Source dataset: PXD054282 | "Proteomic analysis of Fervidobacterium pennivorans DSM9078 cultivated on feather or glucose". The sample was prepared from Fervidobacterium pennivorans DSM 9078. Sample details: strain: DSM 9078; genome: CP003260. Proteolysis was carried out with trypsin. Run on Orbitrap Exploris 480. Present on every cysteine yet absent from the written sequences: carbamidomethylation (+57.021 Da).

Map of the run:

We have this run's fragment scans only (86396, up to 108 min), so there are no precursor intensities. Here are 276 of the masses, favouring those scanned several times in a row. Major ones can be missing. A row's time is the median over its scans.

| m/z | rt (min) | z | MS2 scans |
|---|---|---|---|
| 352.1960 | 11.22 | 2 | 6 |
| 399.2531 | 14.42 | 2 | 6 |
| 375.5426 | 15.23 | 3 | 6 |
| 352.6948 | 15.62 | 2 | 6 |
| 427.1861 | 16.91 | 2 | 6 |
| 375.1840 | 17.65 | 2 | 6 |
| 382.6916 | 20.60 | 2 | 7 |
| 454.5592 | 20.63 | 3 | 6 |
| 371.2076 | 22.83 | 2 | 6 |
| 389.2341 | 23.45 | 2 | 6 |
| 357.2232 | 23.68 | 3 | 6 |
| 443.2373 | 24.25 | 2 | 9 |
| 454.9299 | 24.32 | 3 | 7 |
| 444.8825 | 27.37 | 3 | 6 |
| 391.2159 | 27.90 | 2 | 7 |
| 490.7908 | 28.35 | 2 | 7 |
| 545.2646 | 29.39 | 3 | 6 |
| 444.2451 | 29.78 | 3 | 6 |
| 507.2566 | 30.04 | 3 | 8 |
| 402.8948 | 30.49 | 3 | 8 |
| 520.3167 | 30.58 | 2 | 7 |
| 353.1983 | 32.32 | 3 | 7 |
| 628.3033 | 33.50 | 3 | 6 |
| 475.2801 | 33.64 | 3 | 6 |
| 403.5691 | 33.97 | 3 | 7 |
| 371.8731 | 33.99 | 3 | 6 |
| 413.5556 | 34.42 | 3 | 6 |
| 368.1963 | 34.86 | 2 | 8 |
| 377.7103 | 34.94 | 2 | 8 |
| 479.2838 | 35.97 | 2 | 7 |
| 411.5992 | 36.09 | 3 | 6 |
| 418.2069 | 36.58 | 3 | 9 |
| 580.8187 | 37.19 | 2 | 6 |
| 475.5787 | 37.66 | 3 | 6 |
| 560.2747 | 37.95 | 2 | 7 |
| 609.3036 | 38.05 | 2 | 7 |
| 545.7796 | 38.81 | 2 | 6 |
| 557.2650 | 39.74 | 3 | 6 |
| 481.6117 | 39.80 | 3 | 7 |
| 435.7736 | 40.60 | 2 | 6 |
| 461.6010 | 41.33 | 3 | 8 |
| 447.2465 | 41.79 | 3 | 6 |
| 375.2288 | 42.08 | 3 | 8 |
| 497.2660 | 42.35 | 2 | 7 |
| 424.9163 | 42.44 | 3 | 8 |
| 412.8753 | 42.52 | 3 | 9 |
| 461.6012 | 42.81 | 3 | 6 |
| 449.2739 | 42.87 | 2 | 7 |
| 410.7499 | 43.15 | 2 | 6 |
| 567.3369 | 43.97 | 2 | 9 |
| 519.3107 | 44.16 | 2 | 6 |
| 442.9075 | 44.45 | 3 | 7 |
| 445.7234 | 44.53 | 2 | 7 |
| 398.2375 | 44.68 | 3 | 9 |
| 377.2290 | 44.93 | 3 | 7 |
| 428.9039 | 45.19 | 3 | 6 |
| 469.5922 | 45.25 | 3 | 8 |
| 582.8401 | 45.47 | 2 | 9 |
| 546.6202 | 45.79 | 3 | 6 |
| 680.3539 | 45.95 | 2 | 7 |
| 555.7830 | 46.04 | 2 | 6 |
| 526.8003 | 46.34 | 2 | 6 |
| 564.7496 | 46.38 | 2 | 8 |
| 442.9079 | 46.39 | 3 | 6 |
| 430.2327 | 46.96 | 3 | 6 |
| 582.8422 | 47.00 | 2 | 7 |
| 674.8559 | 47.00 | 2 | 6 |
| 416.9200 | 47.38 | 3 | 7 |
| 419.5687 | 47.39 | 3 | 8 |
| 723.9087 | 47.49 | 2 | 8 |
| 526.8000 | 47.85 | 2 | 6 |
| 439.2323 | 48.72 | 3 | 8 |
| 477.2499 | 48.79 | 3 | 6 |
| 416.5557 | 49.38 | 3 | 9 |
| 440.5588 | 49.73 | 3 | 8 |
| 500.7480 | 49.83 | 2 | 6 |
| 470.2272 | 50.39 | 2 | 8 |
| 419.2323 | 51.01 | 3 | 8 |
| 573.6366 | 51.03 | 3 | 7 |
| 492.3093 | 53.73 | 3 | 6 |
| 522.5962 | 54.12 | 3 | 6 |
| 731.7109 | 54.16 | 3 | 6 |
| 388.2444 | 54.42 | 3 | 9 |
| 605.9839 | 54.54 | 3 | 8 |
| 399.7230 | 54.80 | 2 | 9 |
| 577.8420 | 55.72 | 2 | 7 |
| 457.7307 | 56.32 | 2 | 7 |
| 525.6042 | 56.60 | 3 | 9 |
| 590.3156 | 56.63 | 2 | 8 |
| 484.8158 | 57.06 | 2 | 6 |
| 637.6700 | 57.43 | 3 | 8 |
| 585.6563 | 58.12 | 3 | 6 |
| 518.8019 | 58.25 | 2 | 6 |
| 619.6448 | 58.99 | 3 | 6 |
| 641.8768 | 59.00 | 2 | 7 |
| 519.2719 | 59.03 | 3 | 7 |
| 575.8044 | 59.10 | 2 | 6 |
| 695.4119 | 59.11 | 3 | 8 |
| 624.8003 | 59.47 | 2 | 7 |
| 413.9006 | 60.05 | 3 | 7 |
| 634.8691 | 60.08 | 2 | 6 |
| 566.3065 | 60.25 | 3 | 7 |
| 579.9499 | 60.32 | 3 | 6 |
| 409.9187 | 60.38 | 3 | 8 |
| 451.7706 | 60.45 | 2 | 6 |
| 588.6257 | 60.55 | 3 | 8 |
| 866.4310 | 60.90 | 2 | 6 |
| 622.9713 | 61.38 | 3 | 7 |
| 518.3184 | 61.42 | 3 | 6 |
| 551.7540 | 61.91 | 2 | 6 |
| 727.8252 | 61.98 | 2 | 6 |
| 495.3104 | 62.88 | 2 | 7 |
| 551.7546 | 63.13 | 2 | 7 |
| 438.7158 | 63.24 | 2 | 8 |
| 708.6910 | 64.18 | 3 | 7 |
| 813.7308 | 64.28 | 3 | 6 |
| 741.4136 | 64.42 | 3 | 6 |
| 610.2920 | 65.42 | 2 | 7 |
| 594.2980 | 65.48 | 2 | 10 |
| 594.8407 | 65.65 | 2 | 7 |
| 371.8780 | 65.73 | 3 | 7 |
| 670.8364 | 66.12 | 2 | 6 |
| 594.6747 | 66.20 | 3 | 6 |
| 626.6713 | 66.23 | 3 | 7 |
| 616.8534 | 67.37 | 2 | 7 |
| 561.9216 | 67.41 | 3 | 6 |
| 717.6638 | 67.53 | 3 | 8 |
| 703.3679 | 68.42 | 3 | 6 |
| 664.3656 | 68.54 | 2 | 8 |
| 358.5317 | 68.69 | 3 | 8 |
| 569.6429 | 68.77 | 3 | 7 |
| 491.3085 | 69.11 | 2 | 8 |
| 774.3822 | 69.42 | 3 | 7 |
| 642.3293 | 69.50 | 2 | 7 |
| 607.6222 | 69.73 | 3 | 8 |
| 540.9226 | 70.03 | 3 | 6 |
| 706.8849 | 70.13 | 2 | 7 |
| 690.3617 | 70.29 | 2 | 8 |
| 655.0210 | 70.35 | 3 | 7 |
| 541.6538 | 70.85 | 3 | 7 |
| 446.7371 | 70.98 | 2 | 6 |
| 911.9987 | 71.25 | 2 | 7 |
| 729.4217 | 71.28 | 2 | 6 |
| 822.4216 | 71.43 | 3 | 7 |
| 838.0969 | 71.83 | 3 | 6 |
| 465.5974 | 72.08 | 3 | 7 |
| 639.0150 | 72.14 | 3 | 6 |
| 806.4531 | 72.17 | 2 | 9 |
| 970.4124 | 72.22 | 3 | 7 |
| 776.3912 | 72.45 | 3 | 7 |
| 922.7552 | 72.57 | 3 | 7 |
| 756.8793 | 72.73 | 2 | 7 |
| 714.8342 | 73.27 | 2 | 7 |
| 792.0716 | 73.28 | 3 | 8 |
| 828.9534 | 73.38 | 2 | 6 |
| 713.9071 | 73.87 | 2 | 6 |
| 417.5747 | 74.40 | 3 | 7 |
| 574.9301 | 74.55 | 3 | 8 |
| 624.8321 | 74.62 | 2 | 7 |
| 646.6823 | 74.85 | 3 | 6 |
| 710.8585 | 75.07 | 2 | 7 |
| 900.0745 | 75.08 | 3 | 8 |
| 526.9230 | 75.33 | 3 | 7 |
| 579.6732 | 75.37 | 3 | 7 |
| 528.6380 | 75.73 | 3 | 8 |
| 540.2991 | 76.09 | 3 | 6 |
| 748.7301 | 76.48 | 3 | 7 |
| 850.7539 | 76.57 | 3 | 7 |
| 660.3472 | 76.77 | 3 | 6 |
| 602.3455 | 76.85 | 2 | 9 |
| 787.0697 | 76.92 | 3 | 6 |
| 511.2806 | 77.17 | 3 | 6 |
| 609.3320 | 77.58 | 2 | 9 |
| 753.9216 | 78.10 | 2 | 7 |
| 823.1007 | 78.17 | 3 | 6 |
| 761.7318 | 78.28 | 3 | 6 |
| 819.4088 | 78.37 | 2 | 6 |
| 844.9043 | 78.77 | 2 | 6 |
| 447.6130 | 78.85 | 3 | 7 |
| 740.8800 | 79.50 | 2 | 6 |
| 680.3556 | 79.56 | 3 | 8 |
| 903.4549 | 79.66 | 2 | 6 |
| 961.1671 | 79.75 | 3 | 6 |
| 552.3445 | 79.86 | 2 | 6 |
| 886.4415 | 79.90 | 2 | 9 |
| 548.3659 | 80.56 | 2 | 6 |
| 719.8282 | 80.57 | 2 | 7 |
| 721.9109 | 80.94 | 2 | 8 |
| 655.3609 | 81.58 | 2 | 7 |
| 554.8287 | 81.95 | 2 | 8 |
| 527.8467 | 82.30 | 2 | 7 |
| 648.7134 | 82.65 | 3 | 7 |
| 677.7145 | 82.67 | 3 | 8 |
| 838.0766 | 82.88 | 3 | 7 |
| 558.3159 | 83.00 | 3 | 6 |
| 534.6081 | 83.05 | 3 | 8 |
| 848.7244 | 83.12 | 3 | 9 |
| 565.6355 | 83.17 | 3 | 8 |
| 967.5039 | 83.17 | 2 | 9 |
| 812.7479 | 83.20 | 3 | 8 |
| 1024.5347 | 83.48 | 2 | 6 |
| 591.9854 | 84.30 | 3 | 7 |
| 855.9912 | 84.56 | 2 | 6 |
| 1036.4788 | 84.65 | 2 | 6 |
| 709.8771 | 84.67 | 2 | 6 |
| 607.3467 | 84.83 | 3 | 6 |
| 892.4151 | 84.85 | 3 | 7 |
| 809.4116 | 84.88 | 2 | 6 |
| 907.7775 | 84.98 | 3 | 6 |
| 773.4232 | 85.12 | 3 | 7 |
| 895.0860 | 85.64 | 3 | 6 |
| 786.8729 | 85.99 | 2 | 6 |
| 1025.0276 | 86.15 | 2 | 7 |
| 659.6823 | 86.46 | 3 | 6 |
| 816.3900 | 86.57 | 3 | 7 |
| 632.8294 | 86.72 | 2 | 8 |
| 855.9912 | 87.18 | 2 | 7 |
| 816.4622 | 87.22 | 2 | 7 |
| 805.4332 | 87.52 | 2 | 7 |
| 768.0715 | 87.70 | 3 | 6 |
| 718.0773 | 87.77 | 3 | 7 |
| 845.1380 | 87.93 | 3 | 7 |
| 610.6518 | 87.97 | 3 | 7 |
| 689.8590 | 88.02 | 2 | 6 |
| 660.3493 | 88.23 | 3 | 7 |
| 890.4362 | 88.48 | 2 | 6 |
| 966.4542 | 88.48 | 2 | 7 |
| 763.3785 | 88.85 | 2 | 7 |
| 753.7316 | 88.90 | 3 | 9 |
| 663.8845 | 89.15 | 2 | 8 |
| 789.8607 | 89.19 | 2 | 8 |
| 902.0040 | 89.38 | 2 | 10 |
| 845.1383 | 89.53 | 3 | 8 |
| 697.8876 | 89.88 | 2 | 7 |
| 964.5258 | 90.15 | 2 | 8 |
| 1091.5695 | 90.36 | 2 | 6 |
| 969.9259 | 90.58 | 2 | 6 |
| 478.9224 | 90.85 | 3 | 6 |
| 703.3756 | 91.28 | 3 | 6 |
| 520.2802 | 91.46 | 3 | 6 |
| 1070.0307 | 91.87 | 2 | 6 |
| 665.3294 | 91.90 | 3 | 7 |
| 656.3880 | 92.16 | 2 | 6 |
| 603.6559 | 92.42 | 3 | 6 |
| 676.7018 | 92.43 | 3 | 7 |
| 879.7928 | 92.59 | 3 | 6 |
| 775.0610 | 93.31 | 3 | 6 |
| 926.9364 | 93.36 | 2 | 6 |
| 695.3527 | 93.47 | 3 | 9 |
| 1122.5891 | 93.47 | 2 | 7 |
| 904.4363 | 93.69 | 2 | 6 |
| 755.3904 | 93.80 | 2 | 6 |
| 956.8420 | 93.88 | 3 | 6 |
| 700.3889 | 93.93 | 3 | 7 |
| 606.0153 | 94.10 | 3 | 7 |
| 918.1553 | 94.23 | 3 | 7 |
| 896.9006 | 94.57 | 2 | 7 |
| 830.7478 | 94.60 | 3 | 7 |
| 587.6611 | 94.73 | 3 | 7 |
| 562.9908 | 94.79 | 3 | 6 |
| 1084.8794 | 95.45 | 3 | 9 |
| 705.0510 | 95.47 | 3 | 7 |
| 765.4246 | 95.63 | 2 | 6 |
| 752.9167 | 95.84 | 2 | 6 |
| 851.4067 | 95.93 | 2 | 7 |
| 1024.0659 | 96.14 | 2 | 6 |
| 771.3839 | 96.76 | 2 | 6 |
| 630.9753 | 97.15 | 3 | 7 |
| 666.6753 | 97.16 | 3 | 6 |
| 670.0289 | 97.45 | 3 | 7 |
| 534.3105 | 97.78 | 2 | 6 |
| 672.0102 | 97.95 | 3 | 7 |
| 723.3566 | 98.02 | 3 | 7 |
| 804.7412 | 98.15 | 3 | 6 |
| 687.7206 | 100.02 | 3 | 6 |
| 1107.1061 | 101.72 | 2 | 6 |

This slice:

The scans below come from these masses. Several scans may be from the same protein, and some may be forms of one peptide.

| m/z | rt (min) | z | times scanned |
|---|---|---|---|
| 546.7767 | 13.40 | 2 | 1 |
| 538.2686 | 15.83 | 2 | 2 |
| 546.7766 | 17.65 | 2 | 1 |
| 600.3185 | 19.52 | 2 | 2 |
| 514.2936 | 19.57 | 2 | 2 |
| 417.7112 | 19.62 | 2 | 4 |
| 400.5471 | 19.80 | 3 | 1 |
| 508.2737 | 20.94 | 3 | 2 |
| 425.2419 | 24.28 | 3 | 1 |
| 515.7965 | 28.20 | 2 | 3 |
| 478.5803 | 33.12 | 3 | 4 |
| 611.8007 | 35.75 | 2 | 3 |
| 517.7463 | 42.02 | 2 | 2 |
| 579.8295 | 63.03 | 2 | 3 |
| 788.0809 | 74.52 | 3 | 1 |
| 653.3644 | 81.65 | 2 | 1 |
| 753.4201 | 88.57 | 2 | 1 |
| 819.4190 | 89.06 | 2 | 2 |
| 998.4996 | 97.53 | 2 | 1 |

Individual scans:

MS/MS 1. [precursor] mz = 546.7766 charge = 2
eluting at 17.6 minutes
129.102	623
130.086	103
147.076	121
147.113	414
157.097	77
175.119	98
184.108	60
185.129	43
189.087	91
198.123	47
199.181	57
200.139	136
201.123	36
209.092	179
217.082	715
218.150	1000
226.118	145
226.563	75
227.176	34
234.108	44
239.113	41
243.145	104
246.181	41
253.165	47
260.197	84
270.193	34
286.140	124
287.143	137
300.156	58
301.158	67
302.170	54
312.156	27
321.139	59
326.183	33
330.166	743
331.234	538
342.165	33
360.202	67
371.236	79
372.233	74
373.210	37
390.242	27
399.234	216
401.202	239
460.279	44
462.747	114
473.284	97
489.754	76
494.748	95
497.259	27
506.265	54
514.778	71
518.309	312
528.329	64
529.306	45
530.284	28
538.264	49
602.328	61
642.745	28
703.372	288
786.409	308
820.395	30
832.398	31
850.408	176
Possible peptides:
* NKM[+15.9949]TEIGQR | 90%
Protein: ABC-type Fe3+-hydroxamate transport system, periplasmic component (Ferpe_0795, H9UBL8)
Assigned peaks: 786.41 y7-CH4SO | 703.37 y6 | 850.41 y7 | 226.12 b2-NH3 | 243.15 b2 | 175.12 y1 | 473.28 y4 | 489.75 y8^2 | 514.78 precursor-CH4SO^2 | 360.20 y3 | 602.33 y5 | 538.26 precursor-NH3^2 | 326.18 b3-CH4SO | 832.40 y7-H2O

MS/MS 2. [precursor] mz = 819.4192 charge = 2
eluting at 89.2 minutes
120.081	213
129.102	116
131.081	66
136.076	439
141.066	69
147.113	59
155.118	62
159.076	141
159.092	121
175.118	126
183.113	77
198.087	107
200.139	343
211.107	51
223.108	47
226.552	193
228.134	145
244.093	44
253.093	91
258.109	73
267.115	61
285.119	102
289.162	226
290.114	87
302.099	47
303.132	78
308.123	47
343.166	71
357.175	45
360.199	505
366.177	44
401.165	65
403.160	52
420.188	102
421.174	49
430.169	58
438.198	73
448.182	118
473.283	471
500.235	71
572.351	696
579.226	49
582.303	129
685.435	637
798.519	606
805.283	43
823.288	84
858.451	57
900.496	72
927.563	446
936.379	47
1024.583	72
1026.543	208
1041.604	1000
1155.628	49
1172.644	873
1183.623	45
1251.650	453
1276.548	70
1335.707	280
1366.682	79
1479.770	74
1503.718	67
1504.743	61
Possible peptides:
* GTGSYMNELIVIAGGR | 99%
Protein: ABC-type Fe3+-hydroxamate transport system, periplasmic component (Ferpe_0795, H9UBL8)
Assigned peaks: 1041.60 y10 | 1172.64 y11 | 572.35 y6 | 685.44 y7 | 798.52 y8 | 360.20 y4 | 473.28 y5 | 927.56 y9 | 136.08 immonium Y | 1335.71 y12 | 289.16 y3 | 159.08 b2 | 175.12 y1 | 448.18 b5-H2O | 198.09 b3-H2O | 285.12 b4-H2O | 290.11 int. GSY-H2O | 823.29 b8-NH3 | 303.13 b4 | 1479.77 y14 | 1024.58 y10-NH3 | 141.07 b2-H2O | 131.08 a2 | 579.23 b6-H2O | 1155.63 y11-NH3 | 308.12 int. GSY | 936.38 b9-NH3 | 357.18 int. NEL | 244.09 int. NE

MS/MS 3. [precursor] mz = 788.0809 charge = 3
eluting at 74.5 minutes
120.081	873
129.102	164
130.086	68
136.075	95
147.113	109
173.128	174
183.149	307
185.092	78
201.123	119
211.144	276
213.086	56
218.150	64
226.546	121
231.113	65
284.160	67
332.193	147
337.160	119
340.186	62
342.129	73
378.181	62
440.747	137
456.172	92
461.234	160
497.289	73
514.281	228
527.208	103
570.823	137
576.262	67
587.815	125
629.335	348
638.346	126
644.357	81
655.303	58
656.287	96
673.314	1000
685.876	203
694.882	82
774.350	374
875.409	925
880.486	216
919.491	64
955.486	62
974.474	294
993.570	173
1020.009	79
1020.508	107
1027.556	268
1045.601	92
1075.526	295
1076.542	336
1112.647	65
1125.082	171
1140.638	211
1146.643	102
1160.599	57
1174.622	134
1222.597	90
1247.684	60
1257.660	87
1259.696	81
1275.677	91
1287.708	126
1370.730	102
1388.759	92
Possible peptides:
* IPLESRPTVFFTVTTPDENAK | 99%
Protein: ABC-type Fe3+-hydroxamate transport system, periplasmic component (Ferpe_0795, H9UBL8)
Assigned peaks: 673.31 y6 | 875.41 y8 | 120.08 immonium F | 1076.54 y19^2 | 183.15 a2 | 1075.53 y10 | 974.47 y9 | 211.14 b2 | 1140.64 b10 | 685.88 b12-H2O^2 | 993.57 b9 | 1125.08 y20^2 | 129.10 y1-H2O | 461.23 y4 | 332.19 y3 | 570.82 b10^2 | 1287.71 b11 | 201.12 y2-NH3 | 337.16 y6^2 | 147.11 y1 | 1020.51 y18^2+i | 527.21 int. PDENA | 656.29 y6-NH3 | 456.17 int. PDEN | 1388.76 b12 | 1222.60 y11 | 694.88 b12^2 | 644.36 b11^2 | 1020.01 y18^2 | 185.09 int. PD-CO | 497.29 b9^2 | 342.13 int. PDE | 130.09 y1-NH3 | 576.26 y5 | 1112.65 a10 | 218.15 y2 | 955.49 y17^2 | 340.19 int. PLE | 655.30 y6-H2O | 213.09 int. PD

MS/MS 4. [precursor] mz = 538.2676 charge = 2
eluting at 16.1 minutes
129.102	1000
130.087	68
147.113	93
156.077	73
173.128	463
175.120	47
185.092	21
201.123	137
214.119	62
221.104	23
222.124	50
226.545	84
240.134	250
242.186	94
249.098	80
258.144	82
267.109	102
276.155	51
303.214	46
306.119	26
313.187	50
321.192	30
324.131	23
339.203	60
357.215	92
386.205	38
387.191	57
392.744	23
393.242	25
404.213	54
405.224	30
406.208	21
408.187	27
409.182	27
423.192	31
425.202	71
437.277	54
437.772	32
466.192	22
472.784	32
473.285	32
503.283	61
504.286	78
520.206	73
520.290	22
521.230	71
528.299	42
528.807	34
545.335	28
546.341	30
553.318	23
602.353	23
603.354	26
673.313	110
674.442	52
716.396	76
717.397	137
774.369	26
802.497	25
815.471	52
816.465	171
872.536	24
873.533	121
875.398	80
Relative to scan 3, the neutral mass is about 1286.70 Da lighter. The peaks in common include that scan's y1, y6 and y8.
Possible peptides:
* TVTTPDENAK | 55%
* another sequence or form | 45%
Protein: ABC-type Fe3+-hydroxamate transport system, periplasmic component (Ferpe_0795, H9UBL8), if the peptide is right
Assigned peaks: 129.10 y1-H2O | 173.13 a2 | 201.12 b2 | 673.31 y6 | 147.11 y1 | 875.40 y8 | 130.09 y1-NH3 | 774.37 y7

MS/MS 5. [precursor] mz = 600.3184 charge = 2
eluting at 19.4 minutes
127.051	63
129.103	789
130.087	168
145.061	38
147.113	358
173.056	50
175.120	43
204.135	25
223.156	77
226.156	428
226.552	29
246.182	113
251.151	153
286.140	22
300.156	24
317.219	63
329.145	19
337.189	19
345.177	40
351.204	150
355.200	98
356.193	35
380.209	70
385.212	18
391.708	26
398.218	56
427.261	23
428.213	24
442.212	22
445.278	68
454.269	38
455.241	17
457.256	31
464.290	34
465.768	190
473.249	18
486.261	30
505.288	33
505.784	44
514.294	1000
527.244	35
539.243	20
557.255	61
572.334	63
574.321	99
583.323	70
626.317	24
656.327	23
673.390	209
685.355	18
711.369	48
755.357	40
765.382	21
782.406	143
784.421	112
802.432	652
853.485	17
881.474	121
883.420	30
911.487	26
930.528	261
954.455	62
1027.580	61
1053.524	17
Possible peptides:
* GDPKEVEQAVK | 99%
Protein: ABC-type Fe3+-hydroxamate transport system, periplasmic component (Ferpe_0795, H9UBL8)
Assigned peaks: 514.29 y9^2 | 129.10 y1-H2O | 802.43 y7 | 226.16 int. PK | 147.11 y1 | 930.53 y8 | 673.39 y6 | 465.77 y8^2 | 130.09 y1-NH3 | 246.18 y2 | 784.42 y7-H2O | 574.32 y5 | 355.20 int. PKE | 445.28 y4 | 317.22 y3 | 954.46 b9 | 1027.58 y9 | 173.06 b2 | 711.37 int. PKEVEQ | 505.78 y9-NH3^2 | 755.36 b7 | 145.06 a2 | 454.27 int. PKEV | 527.24 b5 | 505.29 y9-H2O^2 | 457.26 y8-NH3^2 | 486.26 int. KEVE | 883.42 b8 | 428.21 int. VEQA | 626.32 b6 | 442.21 b8^2 | 337.19 int. PKE-H2O | 329.15 int. EQA | 1053.52 b10

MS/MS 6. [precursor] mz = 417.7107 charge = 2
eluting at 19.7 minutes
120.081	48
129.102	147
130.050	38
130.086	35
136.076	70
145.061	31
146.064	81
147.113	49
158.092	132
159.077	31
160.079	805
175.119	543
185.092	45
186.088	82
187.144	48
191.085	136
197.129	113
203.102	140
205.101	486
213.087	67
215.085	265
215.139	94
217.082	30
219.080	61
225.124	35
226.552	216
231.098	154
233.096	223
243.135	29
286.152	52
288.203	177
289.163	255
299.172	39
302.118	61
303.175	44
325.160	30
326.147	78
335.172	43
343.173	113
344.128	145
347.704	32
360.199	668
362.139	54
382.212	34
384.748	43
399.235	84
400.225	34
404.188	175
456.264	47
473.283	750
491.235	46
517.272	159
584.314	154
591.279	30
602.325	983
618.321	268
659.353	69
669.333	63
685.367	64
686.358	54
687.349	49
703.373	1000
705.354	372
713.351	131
Compared with scan 1, the neutral mass is about 258.13 Da lighter. Shared peaks include scan 1's y1, y3, y4, y5 and y6.
Possible peptides:
* MTEIGQR | 99%
Protein: ABC-type Fe3+-hydroxamate transport system, periplasmic component (Ferpe_0795, H9UBL8)
Assigned peaks: 703.37 y6 | 602.33 y5 | 473.28 y4 | 360.20 y3 | 175.12 y1 | 205.10 a2 | 215.09 b2-H2O | 233.10 b2 | 584.31 y5-H2O | 231.10 int. TE | 344.13 b3-H2O | 203.10 int. TE-CO | 158.09 y1-NH3 | 343.17 y3-NH3 | 215.14 int. EI-CO | 186.09 int. GQ | 213.09 int. TE-H2O | 685.37 y6-H2O | 362.14 b3 | 286.15 y2-NH3 | 303.18 y2 | 299.17 int. IGQ | 225.12 int. EI-H2O | 243.14 int. EI

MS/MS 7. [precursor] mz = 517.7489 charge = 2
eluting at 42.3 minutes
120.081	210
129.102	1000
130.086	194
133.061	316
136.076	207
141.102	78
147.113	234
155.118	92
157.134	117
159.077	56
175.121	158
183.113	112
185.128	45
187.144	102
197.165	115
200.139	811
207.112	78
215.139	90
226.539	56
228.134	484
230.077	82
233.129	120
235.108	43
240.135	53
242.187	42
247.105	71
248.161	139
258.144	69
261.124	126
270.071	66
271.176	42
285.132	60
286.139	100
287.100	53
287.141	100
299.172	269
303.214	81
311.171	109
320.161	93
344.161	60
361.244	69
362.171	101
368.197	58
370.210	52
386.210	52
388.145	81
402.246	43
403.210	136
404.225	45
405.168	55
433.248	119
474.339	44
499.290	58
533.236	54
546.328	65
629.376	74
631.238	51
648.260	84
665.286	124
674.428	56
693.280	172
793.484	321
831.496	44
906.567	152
Possible peptides:
* NIAAPYTGNN | 99%
Protein: ABC-type Fe3+-hydroxamate transport system, periplasmic component (Ferpe_0795, H9UBL8)
Assigned peaks: 200.14 a2 | 228.13 b2 | 133.06 y1 | 299.17 b3 | 136.08 immonium Y | 665.29 y6 | 362.17 int. PYT | 648.26 y6-NH3 | 230.08 y2-NH3 | 388.15 y4-NH3 | 247.11 y2 | 344.16 int. PYT-H2O | 405.17 y4 | 533.24 int. PYTGN | 240.14 int. AAP | 287.10 y3-NH3 | 370.21 b4 | 271.18 a3

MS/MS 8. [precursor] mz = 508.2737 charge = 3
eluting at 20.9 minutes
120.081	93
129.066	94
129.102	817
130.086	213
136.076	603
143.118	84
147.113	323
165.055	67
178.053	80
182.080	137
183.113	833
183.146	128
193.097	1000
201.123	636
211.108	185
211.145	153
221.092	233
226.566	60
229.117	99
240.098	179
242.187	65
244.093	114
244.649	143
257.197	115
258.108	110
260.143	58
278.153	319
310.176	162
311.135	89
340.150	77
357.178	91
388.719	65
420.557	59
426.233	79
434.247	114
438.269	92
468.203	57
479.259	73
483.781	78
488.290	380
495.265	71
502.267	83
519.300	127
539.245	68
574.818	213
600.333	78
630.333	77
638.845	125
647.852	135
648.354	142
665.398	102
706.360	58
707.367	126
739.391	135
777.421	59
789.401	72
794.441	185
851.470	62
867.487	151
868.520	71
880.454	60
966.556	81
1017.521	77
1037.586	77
Possible peptides:
* EVEQAVKNHPIMK | 99%
Protein: ABC-type Fe3+-hydroxamate transport system, periplasmic component (Ferpe_0795, H9UBL8)
Assigned peaks: 129.10 y1-H2O | 201.12 a2 | 488.29 y4 | 147.11 y1 | 278.15 y2 | 574.82 y10-NH3^2 | 130.09 y1-NH3 | 211.11 b2-H2O | 867.49 y7 | 244.65 y4^2 | 648.35 y11^2+i | 647.85 y11^2 | 739.39 y6 | 519.30 y9^2 | 638.85 y11-H2O^2 | 434.25 y7^2 | 229.12 b2 | 357.18 int. VEQ | 502.27 precursor-H2O^3 | 966.56 y8 | 483.78 y8^2 | 1037.59 y9 | 340.15 b3-H2O | 1017.52 b9-H2O | 539.25 b5-H2O | 880.45 b8-H2O | 260.14 y2-H2O

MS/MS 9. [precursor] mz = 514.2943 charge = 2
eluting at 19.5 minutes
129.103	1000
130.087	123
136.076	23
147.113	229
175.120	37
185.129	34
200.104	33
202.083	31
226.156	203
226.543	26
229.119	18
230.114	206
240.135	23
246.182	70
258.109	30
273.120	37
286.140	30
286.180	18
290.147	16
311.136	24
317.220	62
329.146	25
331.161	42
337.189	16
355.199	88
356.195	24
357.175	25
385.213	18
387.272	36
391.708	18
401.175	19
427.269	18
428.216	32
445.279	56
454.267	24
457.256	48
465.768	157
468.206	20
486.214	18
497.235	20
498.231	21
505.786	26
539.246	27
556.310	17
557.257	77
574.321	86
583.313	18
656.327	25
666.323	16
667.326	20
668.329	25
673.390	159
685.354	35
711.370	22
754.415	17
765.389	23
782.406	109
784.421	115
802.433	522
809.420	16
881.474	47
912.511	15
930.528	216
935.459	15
Against scan 5, this peptide measures about 172.05 Da lighter. The peaks in common include scan 5's y2, y3, y4, y5, y6, y7, y8 and y8^2. Shifted by that mass: that scan's b5 to 355.20 (b3 here), b6 to 454.27 (b4 here), b7 to 583.31 (b5 here), b8 to 711.37 (b6 here), b9 to 782.41 (b7 here).
Possible peptides:
* PKEVEQAVK | 99%
Protein: ABC-type Fe3+-hydroxamate transport system, periplasmic component (Ferpe_0795, H9UBL8)
Assigned peaks: 129.10 y1-H2O | 802.43 y7 | 147.11 y1 | 930.53 y8 | 230.11 int. EQ-CO | 226.16 b2 | 673.39 y6 | 465.77 y8^2 | 130.09 y1-NH3 | 784.42 y7-H2O | 782.41 b7 | 355.20 b3 | 574.32 y5 | 246.18 y2 | 317.22 y3 | 445.28 y4 | 457.26 y8-NH3^2 | 881.47 b8 | 200.10 int. QA | 428.22 int. VEQA | 258.11 int. EQ | 505.79 precursor-NH3^2 | 329.15 int. EQA | 357.18 int. VEQ | 311.14 int. EQA-H2O | 454.27 b4 | 711.37 b6 | 391.71 b7^2 | 229.12 int. EV | 583.31 b5 | 427.27 y4-H2O | 556.31 y5-H2O | 754.42 a7 | 337.19 b3-H2O | 912.51 y8-H2O

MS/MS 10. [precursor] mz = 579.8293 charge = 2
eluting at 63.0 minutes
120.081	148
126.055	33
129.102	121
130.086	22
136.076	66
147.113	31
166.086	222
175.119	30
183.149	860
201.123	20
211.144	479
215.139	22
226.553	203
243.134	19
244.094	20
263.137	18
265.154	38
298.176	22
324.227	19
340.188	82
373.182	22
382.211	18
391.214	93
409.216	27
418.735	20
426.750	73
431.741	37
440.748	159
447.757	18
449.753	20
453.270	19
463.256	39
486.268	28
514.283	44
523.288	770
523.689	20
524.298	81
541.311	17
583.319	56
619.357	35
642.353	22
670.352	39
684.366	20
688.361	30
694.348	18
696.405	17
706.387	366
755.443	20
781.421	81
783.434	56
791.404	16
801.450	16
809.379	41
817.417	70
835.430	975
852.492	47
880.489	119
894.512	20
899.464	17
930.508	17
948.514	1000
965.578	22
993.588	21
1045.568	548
Possible peptides:
* IPLESRPTVF | 99%
Protein: ABC-type Fe3+-hydroxamate transport system, periplasmic component (Ferpe_0795, H9UBL8)
Assigned peaks: 948.51 y8 | 835.43 y7 | 183.15 a2 | 523.29 y9^2 | 1045.57 y9 | 211.14 b2 | 706.39 y6 | 166.09 y1 | 120.08 immonium F | 340.19 int. PLE | 817.42 y7-H2O | 583.32 int. PLESR | 514.28 y9-H2O^2 | 463.26 y4 | 265.15 y2 | 619.36 y5 | 486.27 int. LESR | 409.22 y7-H2O^2 | 298.18 int. PTV | 215.14 int. LE-CO | 373.18 int. ESR | 201.12 int. TV | 894.51 b8 | 243.13 int. LE | 324.23 b3 | 453.27 b4 | 447.76 b8^2 | 930.51 y8-H2O | 696.41 b6

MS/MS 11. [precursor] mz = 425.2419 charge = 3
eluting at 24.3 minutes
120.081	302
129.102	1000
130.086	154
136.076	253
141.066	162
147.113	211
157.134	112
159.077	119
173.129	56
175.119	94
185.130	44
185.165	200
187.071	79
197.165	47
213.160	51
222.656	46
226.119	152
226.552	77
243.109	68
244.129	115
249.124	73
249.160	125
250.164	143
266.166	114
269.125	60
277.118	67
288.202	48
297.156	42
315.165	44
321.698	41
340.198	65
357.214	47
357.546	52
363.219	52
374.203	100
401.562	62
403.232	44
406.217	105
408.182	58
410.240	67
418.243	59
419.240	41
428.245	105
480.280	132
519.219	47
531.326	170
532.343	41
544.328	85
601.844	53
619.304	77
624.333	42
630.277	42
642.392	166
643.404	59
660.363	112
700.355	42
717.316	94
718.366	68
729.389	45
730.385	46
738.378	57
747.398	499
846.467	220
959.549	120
Possible peptides:
* ADKIVSELRDK | 99%
Protein: ABC-type Fe3+-hydroxamate transport system, periplasmic component (Ferpe_0795, H9UBL8) (or a close relative)
Assigned peaks: 129.10 y1-H2O | 747.40 y6 | 846.47 y7 | 147.11 y1 | 531.33 y4 | 130.09 y1-NH3 | 480.28 y8^2 | 959.55 y8 | 159.08 a2 | 244.13 y2-H2O | 266.17 y4^2 | 660.36 y5 | 428.25 b4 | 374.20 y6^2 | 544.33 y9^2 | 187.07 b2 | 410.24 b4-H2O | 401.56 y10^3 | 418.24 y3 | 601.84 y10^2 | 363.22 y9^3 | 357.21 int. DKI | 729.39 y6-H2O | 315.17 b3 | 297.16 b3-H2O | 419.24 precursor-H2O^3

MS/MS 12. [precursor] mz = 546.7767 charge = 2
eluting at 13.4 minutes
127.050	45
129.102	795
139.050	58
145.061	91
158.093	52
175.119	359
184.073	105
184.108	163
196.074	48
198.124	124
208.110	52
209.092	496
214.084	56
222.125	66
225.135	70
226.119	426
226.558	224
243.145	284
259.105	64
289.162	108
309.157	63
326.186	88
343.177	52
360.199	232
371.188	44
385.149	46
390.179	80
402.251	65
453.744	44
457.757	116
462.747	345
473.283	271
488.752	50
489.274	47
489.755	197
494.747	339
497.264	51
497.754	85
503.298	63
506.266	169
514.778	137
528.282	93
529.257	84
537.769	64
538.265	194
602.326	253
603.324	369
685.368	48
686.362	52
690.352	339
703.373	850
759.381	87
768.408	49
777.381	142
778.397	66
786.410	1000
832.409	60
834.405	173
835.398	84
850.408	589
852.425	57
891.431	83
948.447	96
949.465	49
The same precursor as scan 1, but 4 min earlier. Recurring here: scan 1's b2, y1, y3, y4, y5, y6, y7 and y8^2.
Possible peptides:
* NKM[+15.9949]TEIGQR | 99%
Protein: ABC-type Fe3+-hydroxamate transport system, periplasmic component (Ferpe_0795, H9UBL8)
Assigned peaks: 786.41 y7-CH4SO | 703.37 y6 | 850.41 y7 | 226.12 b2-NH3 | 175.12 y1 | 243.15 b2 | 473.28 y4 | 602.33 y5 | 360.20 y3 | 489.76 y8^2 | 538.27 precursor-NH3^2 | 514.78 precursor-CH4SO^2 | 457.76 y8-CH4SO^2 | 390.18 b3 | 225.14 b2-H2O | 537.77 precursor-H2O^2 | 158.09 y1-NH3 | 685.37 y6-H2O

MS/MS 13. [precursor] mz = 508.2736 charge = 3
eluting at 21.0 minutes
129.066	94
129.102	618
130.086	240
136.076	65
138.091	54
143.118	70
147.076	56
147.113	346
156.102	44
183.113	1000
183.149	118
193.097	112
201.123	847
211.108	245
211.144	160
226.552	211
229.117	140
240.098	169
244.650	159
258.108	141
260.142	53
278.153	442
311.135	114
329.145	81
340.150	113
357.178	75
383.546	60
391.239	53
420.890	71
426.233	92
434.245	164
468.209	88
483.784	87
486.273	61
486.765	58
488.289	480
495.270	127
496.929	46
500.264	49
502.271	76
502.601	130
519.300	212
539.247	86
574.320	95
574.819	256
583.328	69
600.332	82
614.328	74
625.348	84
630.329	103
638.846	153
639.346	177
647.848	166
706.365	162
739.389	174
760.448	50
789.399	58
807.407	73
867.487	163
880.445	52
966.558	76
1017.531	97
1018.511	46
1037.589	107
The same precursor as scan 8 and at about the same time. Shared peaks include that scan's y6, y7, y7^2, y8, y8^2, y9, y9^2 and y11^2.
Possible peptides:
* EVEQAVKNHPIMK | 99%
Protein: ABC-type Fe3+-hydroxamate transport system, periplasmic component (Ferpe_0795, H9UBL8)
Assigned peaks: 201.12 a2 | 129.10 y1-H2O | 488.29 y4 | 278.15 y2 | 147.11 y1 | 574.82 y10-NH3^2 | 211.11 b2-H2O | 130.09 y1-NH3 | 519.30 y9^2 | 639.35 y11-NH3^2 | 739.39 y6 | 240.10 int. EQ-H2O | 647.85 y11^2 | 434.25 y7^2 | 867.49 y7 | 211.14 int. PI | 244.65 y4^2 | 638.85 y11-H2O^2 | 258.11 int. EQ | 229.12 b2 | 502.60 precursor-NH3^3 | 183.15 int. PI-CO | 311.14 int. EQA-H2O | 340.15 b3-H2O | 1037.59 y9 | 468.21 b4-H2O | 483.78 y8^2 | 539.25 b5-H2O | 625.35 y5 | 329.15 int. EQA | 502.27 precursor-H2O^3 | 966.56 y8 | 357.18 int. VEQ | 614.33 b11-H2O^2 | 583.33 y10^2 | 391.24 y3 | 260.14 y2-H2O | 880.45 b8-H2O | 1018.51 b9-NH3

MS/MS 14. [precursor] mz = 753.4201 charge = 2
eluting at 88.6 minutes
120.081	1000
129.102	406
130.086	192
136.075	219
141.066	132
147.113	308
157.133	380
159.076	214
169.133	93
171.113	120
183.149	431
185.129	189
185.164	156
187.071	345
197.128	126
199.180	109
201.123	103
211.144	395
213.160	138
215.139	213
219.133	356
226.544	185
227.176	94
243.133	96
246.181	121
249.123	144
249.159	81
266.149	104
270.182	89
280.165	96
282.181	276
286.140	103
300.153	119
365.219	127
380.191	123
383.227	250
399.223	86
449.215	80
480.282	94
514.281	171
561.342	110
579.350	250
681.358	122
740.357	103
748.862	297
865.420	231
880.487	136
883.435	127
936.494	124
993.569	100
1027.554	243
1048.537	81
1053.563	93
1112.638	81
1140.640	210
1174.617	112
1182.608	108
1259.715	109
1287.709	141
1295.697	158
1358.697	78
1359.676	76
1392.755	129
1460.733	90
Relative to scan 10, this peptide measures about 347.18 Da heavier. Shared peaks include that scan's b2. Moved by the same mass: that scan's y6 to 1053.56 (y9 here), y7 to 1182.61 (y10 here), y8 to 1295.70 (y11 here), y9 to 1392.76 (y12 here).
Possible peptides:
* IPLESRPTVFFTV | 99%
Protein: ABC-type Fe3+-hydroxamate transport system, periplasmic component (Ferpe_0795, H9UBL8)
Assigned peaks: 120.08 immonium F | 183.15 a2 | 211.14 b2 | 219.13 y2 | 1140.64 b10 | 1295.70 y11 | 1287.71 b11 | 1392.76 y12 | 1259.72 a11 | 1182.61 y10 | 201.12 y2-H2O | 993.57 b9 | 1053.56 y9 | 1112.64 a10

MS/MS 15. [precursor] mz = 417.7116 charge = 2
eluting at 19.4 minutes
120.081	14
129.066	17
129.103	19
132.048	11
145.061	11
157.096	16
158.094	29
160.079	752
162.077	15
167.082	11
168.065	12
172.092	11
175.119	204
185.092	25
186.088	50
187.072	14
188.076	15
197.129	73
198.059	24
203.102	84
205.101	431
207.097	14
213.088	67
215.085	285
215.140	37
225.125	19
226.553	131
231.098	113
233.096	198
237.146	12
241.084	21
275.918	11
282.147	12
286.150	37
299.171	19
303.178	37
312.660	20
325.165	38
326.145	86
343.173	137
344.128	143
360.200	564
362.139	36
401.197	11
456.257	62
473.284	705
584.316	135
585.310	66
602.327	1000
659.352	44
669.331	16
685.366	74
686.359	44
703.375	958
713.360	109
Same precursor as scan 6 and at about the same time. Shared peaks include that scan's b2, b3, y1, y2, y3, y4, y5 and y6.
Possible peptides:
* MTEIGQR | 99%
Protein: ABC-type Fe3+-hydroxamate transport system, periplasmic component (Ferpe_0795, H9UBL8)
Assigned peaks: 602.33 y5 | 703.38 y6 | 473.28 y4 | 360.20 y3 | 205.10 a2 | 215.09 b2-H2O | 175.12 y1 | 233.10 b2 | 344.13 b3-H2O | 343.17 y3-NH3 | 584.32 y5-H2O | 231.10 int. TE | 203.10 int. TE-CO | 685.37 y6-H2O | 213.09 int. TE-H2O | 456.26 y4-NH3 | 186.09 int. GQ | 303.18 y2 | 286.15 y2-NH3 | 362.14 b3 | 158.09 y1-NH3 | 299.17 int. IGQ | 237.15 y4^2

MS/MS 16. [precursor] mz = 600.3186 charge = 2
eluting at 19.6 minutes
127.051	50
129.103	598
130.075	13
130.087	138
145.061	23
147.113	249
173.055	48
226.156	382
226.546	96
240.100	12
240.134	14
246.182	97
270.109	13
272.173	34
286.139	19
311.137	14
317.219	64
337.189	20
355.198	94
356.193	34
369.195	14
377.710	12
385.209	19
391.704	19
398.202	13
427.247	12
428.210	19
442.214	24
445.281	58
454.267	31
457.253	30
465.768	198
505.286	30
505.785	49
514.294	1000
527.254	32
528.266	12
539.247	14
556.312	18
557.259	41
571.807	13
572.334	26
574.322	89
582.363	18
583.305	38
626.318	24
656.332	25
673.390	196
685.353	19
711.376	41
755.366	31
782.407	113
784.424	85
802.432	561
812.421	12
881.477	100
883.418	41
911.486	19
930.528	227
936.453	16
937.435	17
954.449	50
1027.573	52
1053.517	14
The same precursor as scan 5 and at about the same time. Shared peaks include that scan's y4, y5, y6, y7, y8, y8^2, y9 and y9^2.
Possible peptides:
* GDPKEVEQAVK | 99%
Protein: ABC-type Fe3+-hydroxamate transport system, periplasmic component (Ferpe_0795, H9UBL8)
Assigned peaks: 514.29 y9^2 | 129.10 y1-H2O | 802.43 y7 | 226.16 int. PK | 147.11 y1 | 930.53 y8 | 465.77 y8^2 | 673.39 y6 | 130.09 y1-NH3 | 246.18 y2 | 355.20 int. PKE | 574.32 y5 | 784.42 y7-H2O | 317.22 y3 | 445.28 y4 | 1027.57 y9 | 954.45 b9 | 505.79 y9-NH3^2 | 173.06 b2 | 883.42 b8 | 454.27 int. PKEV | 755.37 b7 | 505.29 y9-H2O^2 | 457.25 y8-NH3^2 | 626.32 b6 | 442.21 b8^2 | 145.06 a2 | 337.19 int. PKE-H2O | 556.31 y5-H2O | 937.44 b9-NH3 | 936.45 b9-H2O | 1053.52 b10 | 270.11 b3 | 571.81 y10^2 | 398.20 b4

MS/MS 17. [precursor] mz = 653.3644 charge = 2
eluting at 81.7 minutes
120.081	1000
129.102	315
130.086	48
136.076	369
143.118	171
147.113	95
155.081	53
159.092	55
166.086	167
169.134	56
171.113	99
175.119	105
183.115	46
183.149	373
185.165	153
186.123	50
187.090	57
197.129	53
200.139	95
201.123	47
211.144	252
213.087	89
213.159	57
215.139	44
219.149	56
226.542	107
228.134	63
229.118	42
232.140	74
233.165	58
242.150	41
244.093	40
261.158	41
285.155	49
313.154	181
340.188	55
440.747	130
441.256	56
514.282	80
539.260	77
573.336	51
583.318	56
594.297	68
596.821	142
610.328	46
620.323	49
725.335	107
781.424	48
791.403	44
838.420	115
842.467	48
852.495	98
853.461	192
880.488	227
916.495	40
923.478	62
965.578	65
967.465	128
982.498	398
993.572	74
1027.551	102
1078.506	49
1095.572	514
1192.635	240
Relative to scan 10, this peptide measures about 147.07 Da heavier. Recurring here: scan 10's b2 and y1. Shifted by that mass, divided by the ion's charge: scan 10's y4 to 610.33 (y5 here), y6 to 853.46 (y7 here), y7 to 982.50 (y8 here), y9 to 1192.64 (y10 here), y9^2 to 596.82 (y10^2 here).
Possible peptides:
* IPLESRPTVFF | 99%
Protein: ABC-type Fe3+-hydroxamate transport system, periplasmic component (Ferpe_0795, H9UBL8)
Assigned peaks: 120.08 immonium F | 982.50 y8 | 183.15 a2 | 211.14 b2 | 1192.64 y10 | 853.46 y7 | 313.15 y2 | 166.09 y1 | 596.82 y10^2 | 993.57 b9 | 965.58 a9 | 583.32 int. PLESR | 340.19 b6-NH3^2 | 201.12 int. TV | 610.33 y5

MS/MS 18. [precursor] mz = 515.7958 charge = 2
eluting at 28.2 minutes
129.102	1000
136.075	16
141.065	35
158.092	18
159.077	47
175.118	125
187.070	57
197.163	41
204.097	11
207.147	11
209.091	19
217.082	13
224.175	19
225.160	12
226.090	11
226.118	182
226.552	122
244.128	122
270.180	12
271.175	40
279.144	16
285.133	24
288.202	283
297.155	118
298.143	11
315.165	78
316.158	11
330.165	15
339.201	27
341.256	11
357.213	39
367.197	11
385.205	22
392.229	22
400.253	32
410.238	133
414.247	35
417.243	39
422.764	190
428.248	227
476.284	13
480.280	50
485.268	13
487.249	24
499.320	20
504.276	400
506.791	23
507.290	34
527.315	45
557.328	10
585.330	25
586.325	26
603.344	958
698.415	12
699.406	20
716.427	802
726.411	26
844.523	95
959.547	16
Possible peptides:
* ADKLVSELR | 50%
* ADKIVSELR | 50%
I/L variants: identical fragment masses.
Protein: ABC-type Fe3+-hydroxamate transport system, periplasmic component (Ferpe_0795, H9UBL8)
Assigned peaks, assuming the first: 603.34 y5 | 716.43 y6 | 504.28 y4 | 288.20 y2 | 428.25 b4 | 422.76 y7^2 | 410.24 b4-H2O | 175.12 y1 | 244.13 y4-NH3^2 | 297.16 b3-H2O | 844.52 y7 | 315.17 b3 | 187.07 b2 | 480.28 y8^2 | 159.08 a2 | 527.32 b5 | 271.18 y2-NH3 | 417.24 y3 | 357.21 int. DKL | 414.25 y7-NH3^2 | 400.25 a4 | 585.33 y5-H2O | 487.25 y4-NH3 | 506.79 precursor-H2O^2 | 499.32 a5 | 699.41 y6-NH3 | 158.09 y1-NH3 | 959.55 y8 | 330.17 int. SEL | 217.08 int. SE | 698.42 y6-H2O | 341.26 int. KLV

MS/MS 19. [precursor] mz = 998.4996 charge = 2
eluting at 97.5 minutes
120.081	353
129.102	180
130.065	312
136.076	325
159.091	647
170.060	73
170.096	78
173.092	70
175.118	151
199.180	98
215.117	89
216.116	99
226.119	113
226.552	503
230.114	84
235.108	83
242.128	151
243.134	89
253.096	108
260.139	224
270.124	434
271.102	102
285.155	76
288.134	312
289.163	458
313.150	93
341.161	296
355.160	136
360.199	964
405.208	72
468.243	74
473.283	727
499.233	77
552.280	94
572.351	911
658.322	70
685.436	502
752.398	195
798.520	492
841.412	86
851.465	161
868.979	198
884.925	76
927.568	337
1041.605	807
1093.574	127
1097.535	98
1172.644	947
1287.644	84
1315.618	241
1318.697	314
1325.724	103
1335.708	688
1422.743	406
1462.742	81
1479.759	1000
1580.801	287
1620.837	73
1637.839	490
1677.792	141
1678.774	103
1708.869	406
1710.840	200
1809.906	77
Compared with scan 2, this peptide measures about 358.16 Da heavier. Recurring here: scan 2's y6, y7, y8, y9, y10, y11, y12 and y14.
Possible peptides:
* WTAGTGSYMNELIVIAGGR | 99%
Protein: ABC-type Fe3+-hydroxamate transport system, periplasmic component (Ferpe_0795, H9UBL8)
Assigned peaks: 1479.76 y14 | 360.20 y4 | 1172.64 y11 | 572.35 y6 | 1041.61 y10 | 473.28 y5 | 1335.71 y12 | 159.09 immonium W | 685.44 y7 | 798.52 y8 | 1637.84 y16 | 289.16 y3 | 270.12 b2-H2O | 1708.87 y17 | 1422.74 y13 | 927.57 y9 | 136.08 immonium Y | 288.13 b2 | 341.16 b3-H2O | 1580.80 y15 | 260.14 a2 | 175.12 y1 | 215.12 y2-NH3 | 243.13 int. EL | 230.11 int. TAG | 1462.74 y14-NH3 | 499.23 b5-H2O | 1809.91 y18 | 173.09 int. TA

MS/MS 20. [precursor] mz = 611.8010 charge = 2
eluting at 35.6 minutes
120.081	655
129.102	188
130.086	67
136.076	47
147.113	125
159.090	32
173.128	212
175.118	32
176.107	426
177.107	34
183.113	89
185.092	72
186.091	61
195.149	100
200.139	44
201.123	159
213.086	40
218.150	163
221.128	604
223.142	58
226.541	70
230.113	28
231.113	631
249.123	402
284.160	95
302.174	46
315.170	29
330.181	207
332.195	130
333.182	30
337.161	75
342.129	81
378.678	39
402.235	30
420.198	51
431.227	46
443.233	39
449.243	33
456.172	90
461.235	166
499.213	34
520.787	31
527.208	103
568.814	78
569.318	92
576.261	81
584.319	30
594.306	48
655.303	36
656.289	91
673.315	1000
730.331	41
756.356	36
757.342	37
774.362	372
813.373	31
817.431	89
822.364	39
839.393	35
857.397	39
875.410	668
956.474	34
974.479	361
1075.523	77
Against scan 3, the neutral mass is about 1139.63 Da lighter. Recurring here: scan 3's y3, y4, y5, y6, y6^2, y8, y9 and y10. Shifted by that mass: that scan's b12 to 249.12 (b2 here).
Possible peptides:
* FTVTTPDENAK | 99%
Protein: ABC-type Fe3+-hydroxamate transport system, periplasmic component (Ferpe_0795, H9UBL8)
Assigned peaks: 673.32 y6 | 875.41 y8 | 120.08 immonium F | 231.11 b2-H2O | 221.13 a2 | 249.12 b2 | 774.36 y7 | 974.48 y9 | 330.18 b3-H2O | 129.10 y1-H2O | 461.24 y4 | 218.15 y2 | 201.12 y2-NH3 | 332.20 y3 | 147.11 y1 | 527.21 int. PDENA | 656.29 y6-NH3 | 456.17 int. PDEN | 342.13 int. PDE | 576.26 y5 | 1075.52 y10 | 337.16 y6^2 | 185.09 int. PD-CO | 130.09 y1-NH3 | 431.23 b4-H2O | 200.14 y2-H2O | 213.09 int. PD | 378.68 y7-H2O^2 | 857.40 y8-H2O | 757.34 y7-NH3 | 655.30 y6-H2O | 756.36 y7-H2O | 956.47 y9-H2O | 449.24 b4 | 315.17 y3-NH3

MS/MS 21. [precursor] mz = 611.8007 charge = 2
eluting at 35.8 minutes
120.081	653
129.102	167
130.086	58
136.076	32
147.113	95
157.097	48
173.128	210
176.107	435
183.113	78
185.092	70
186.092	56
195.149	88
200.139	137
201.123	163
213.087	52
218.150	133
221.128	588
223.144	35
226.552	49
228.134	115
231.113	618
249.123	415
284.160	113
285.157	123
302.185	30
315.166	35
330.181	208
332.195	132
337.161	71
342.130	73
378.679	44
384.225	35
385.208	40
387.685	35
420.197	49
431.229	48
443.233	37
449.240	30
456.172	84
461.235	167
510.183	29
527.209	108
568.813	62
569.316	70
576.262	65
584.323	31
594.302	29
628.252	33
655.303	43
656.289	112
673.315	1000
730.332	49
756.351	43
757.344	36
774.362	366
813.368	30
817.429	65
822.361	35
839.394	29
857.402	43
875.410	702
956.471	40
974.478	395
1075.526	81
Same precursor as scan 20 and at about the same time. Recurring here: that scan's y4, y5, y6, y6^2, y7, y8, y9 and y10.
Possible peptides:
* FTVTTPDENAK | 99%
Protein: ABC-type Fe3+-hydroxamate transport system, periplasmic component (Ferpe_0795, H9UBL8)
Assigned peaks: 673.32 y6 | 875.41 y8 | 120.08 immonium F | 231.11 b2-H2O | 221.13 a2 | 249.12 b2 | 974.48 y9 | 774.36 y7 | 330.18 b3-H2O | 129.10 y1-H2O | 461.24 y4 | 201.12 y2-NH3 | 200.14 y2-H2O | 218.15 y2 | 332.20 y3 | 656.29 y6-NH3 | 527.21 int. PDENA | 147.11 y1 | 456.17 int. PDEN | 1075.53 y10 | 342.13 int. PDE | 337.16 y6^2 | 185.09 int. PD-CO | 576.26 y5 | 130.09 y1-NH3 | 213.09 int. PD | 431.23 b4-H2O | 378.68 y7-H2O^2 | 857.40 y8-H2O | 756.35 y7-H2O | 655.30 y6-H2O | 956.47 y9-H2O | 387.69 y7^2 | 315.17 y3-NH3 | 449.24 b4

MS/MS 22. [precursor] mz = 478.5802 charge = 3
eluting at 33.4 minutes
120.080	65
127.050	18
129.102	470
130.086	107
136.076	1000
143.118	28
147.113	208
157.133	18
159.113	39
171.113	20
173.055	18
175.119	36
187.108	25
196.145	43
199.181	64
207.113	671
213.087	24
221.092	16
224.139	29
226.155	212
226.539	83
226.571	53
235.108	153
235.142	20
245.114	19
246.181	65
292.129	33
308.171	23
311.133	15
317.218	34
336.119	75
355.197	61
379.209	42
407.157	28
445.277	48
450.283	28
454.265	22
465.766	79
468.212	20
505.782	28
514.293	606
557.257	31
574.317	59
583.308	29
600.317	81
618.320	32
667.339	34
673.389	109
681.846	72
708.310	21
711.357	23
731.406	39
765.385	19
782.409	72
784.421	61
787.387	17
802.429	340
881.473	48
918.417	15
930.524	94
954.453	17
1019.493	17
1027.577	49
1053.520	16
Against scan 16, this peptide measures about 234.10 Da heavier. Shared peaks include that scan's y4, y5, y6, y7, y8, y8^2, y9 and y9^2. Moved by the same mass: scan 16's b2 to 407.16 (b4 here).
Possible peptides:
* AYGDPKEVEQAVK | 99%
Protein: ABC-type Fe3+-hydroxamate transport system, periplasmic component (Ferpe_0795, H9UBL8)
Assigned peaks: 136.08 immonium Y | 207.11 a2 | 514.29 y9^2 | 129.10 y1-H2O | 802.43 y7 | 226.16 int. PK | 147.11 y1 | 235.11 b2 | 673.39 y6 | 130.09 y1-NH3 | 930.52 y8 | 600.32 y11^2 | 465.77 y8^2 | 336.12 int. YGD | 681.85 y12^2 | 246.18 y2 | 355.20 int. PKE | 784.42 y7-H2O | 574.32 y5 | 1027.58 y9 | 445.28 y4 | 159.11 y3^2 | 317.22 y3 | 292.13 b3 | 583.31 int. PKEVE | 143.12 int. AV-CO | 407.16 b4 | 505.78 y9-NH3^2 | 213.09 int. DP | 454.27 int. PKEV | 171.11 int. AV | 173.06 int. GD | 221.09 int. YG

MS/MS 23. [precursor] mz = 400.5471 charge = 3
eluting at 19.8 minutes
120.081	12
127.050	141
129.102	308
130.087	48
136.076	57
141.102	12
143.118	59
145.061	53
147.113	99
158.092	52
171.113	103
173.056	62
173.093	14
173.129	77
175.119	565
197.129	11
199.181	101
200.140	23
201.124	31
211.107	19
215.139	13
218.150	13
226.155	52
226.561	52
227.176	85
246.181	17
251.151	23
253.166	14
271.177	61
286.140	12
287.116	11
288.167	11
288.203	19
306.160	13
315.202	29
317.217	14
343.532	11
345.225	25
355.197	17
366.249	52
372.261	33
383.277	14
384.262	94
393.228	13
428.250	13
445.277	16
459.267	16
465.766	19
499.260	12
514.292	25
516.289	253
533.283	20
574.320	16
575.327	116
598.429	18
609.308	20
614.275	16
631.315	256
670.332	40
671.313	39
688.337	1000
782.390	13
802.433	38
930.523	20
Same neutral mass as scan 5, at another charge and at about the same time. The peaks in common include that scan's y2, y3, y4, y5, y7, y8, y8^2 and y9^2.
Possible peptides:
* GDPKEVEQAVK | 90%
Protein: ABC-type Fe3+-hydroxamate transport system, periplasmic component (Ferpe_0795, H9UBL8)
Assigned peaks: 129.10 y1-H2O | 147.11 y1 | 173.06 b2 | 145.06 a2 | 130.09 y1-NH3 | 802.43 y7 | 514.29 y9^2 | 930.52 y8 | 465.77 y8^2 | 246.18 y2 | 574.32 y5 | 445.28 y4 | 317.22 y3 | 428.25 y4-NH3

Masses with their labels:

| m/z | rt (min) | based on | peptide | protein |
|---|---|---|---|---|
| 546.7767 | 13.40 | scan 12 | NKM[+15.9949]TEIGQR | ABC-type Fe3+-hydroxamate transport system, periplasmic component (H9UBL8) |
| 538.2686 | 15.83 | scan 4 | TVTTPDENAK (uncertain) | ABC-type Fe3+-hydroxamate transport system, periplasmic component (H9UBL8), if the peptide is right |
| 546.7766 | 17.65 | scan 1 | NKM[+15.9949]TEIGQR | ABC-type Fe3+-hydroxamate transport system, periplasmic component (H9UBL8) |
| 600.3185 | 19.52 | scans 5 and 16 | GDPKEVEQAVK | ABC-type Fe3+-hydroxamate transport system, periplasmic component (H9UBL8) |
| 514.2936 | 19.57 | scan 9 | PKEVEQAVK | ABC-type Fe3+-hydroxamate transport system, periplasmic component (H9UBL8) |
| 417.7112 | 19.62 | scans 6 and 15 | MTEIGQR | ABC-type Fe3+-hydroxamate transport system, periplasmic component (H9UBL8) |
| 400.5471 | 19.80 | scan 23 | GDPKEVEQAVK | ABC-type Fe3+-hydroxamate transport system, periplasmic component (H9UBL8) |
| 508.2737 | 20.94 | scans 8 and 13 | EVEQAVKNHPIMK | ABC-type Fe3+-hydroxamate transport system, periplasmic component (H9UBL8) |
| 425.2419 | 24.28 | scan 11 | ADKIVSELRDK | ABC-type Fe3+-hydroxamate transport system, periplasmic component (H9UBL8) (or a close relative) |
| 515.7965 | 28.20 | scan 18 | ADKLVSELR (I or L uncertain) | ABC-type Fe3+-hydroxamate transport system, periplasmic component (H9UBL8) |
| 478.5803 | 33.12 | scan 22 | AYGDPKEVEQAVK | ABC-type Fe3+-hydroxamate transport system, periplasmic component (H9UBL8) |
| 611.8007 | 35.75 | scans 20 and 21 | FTVTTPDENAK | ABC-type Fe3+-hydroxamate transport system, periplasmic component (H9UBL8) |
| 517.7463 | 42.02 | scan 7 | NIAAPYTGNN | ABC-type Fe3+-hydroxamate transport system, periplasmic component (H9UBL8) |
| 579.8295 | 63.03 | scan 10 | IPLESRPTVF | ABC-type Fe3+-hydroxamate transport system, periplasmic component (H9UBL8) |
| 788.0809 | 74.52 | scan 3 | IPLESRPTVFFTVTTPDENAK | ABC-type Fe3+-hydroxamate transport system, periplasmic component (H9UBL8) |
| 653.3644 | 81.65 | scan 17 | IPLESRPTVFF | ABC-type Fe3+-hydroxamate transport system, periplasmic component (H9UBL8) |
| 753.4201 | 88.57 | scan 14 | IPLESRPTVFFTV | ABC-type Fe3+-hydroxamate transport system, periplasmic component (H9UBL8) |
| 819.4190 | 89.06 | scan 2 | GTGSYMNELIVIAGGR | ABC-type Fe3+-hydroxamate transport system, periplasmic component (H9UBL8) |
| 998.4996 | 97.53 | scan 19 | WTAGTGSYMNELIVIAGGR | ABC-type Fe3+-hydroxamate transport system, periplasmic component (H9UBL8) |

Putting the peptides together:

- Scans 1, 2, 3, 5, 6, 7, 8, 9, 10, 11, 12, 13, 14, 15, 16, 17, 18, 19, 20, 21, 22 and 23: 16 peptides of ABC-type Fe3+-hydroxamate transport system, periplasmic component (Ferpe_0795, H9UBL8). These scans cover residues 150-167, 171-191, 194-222 and 244-262 of its 302 residues. 1 of the peptides could also come from a close relative. Scan 4 may belong here too.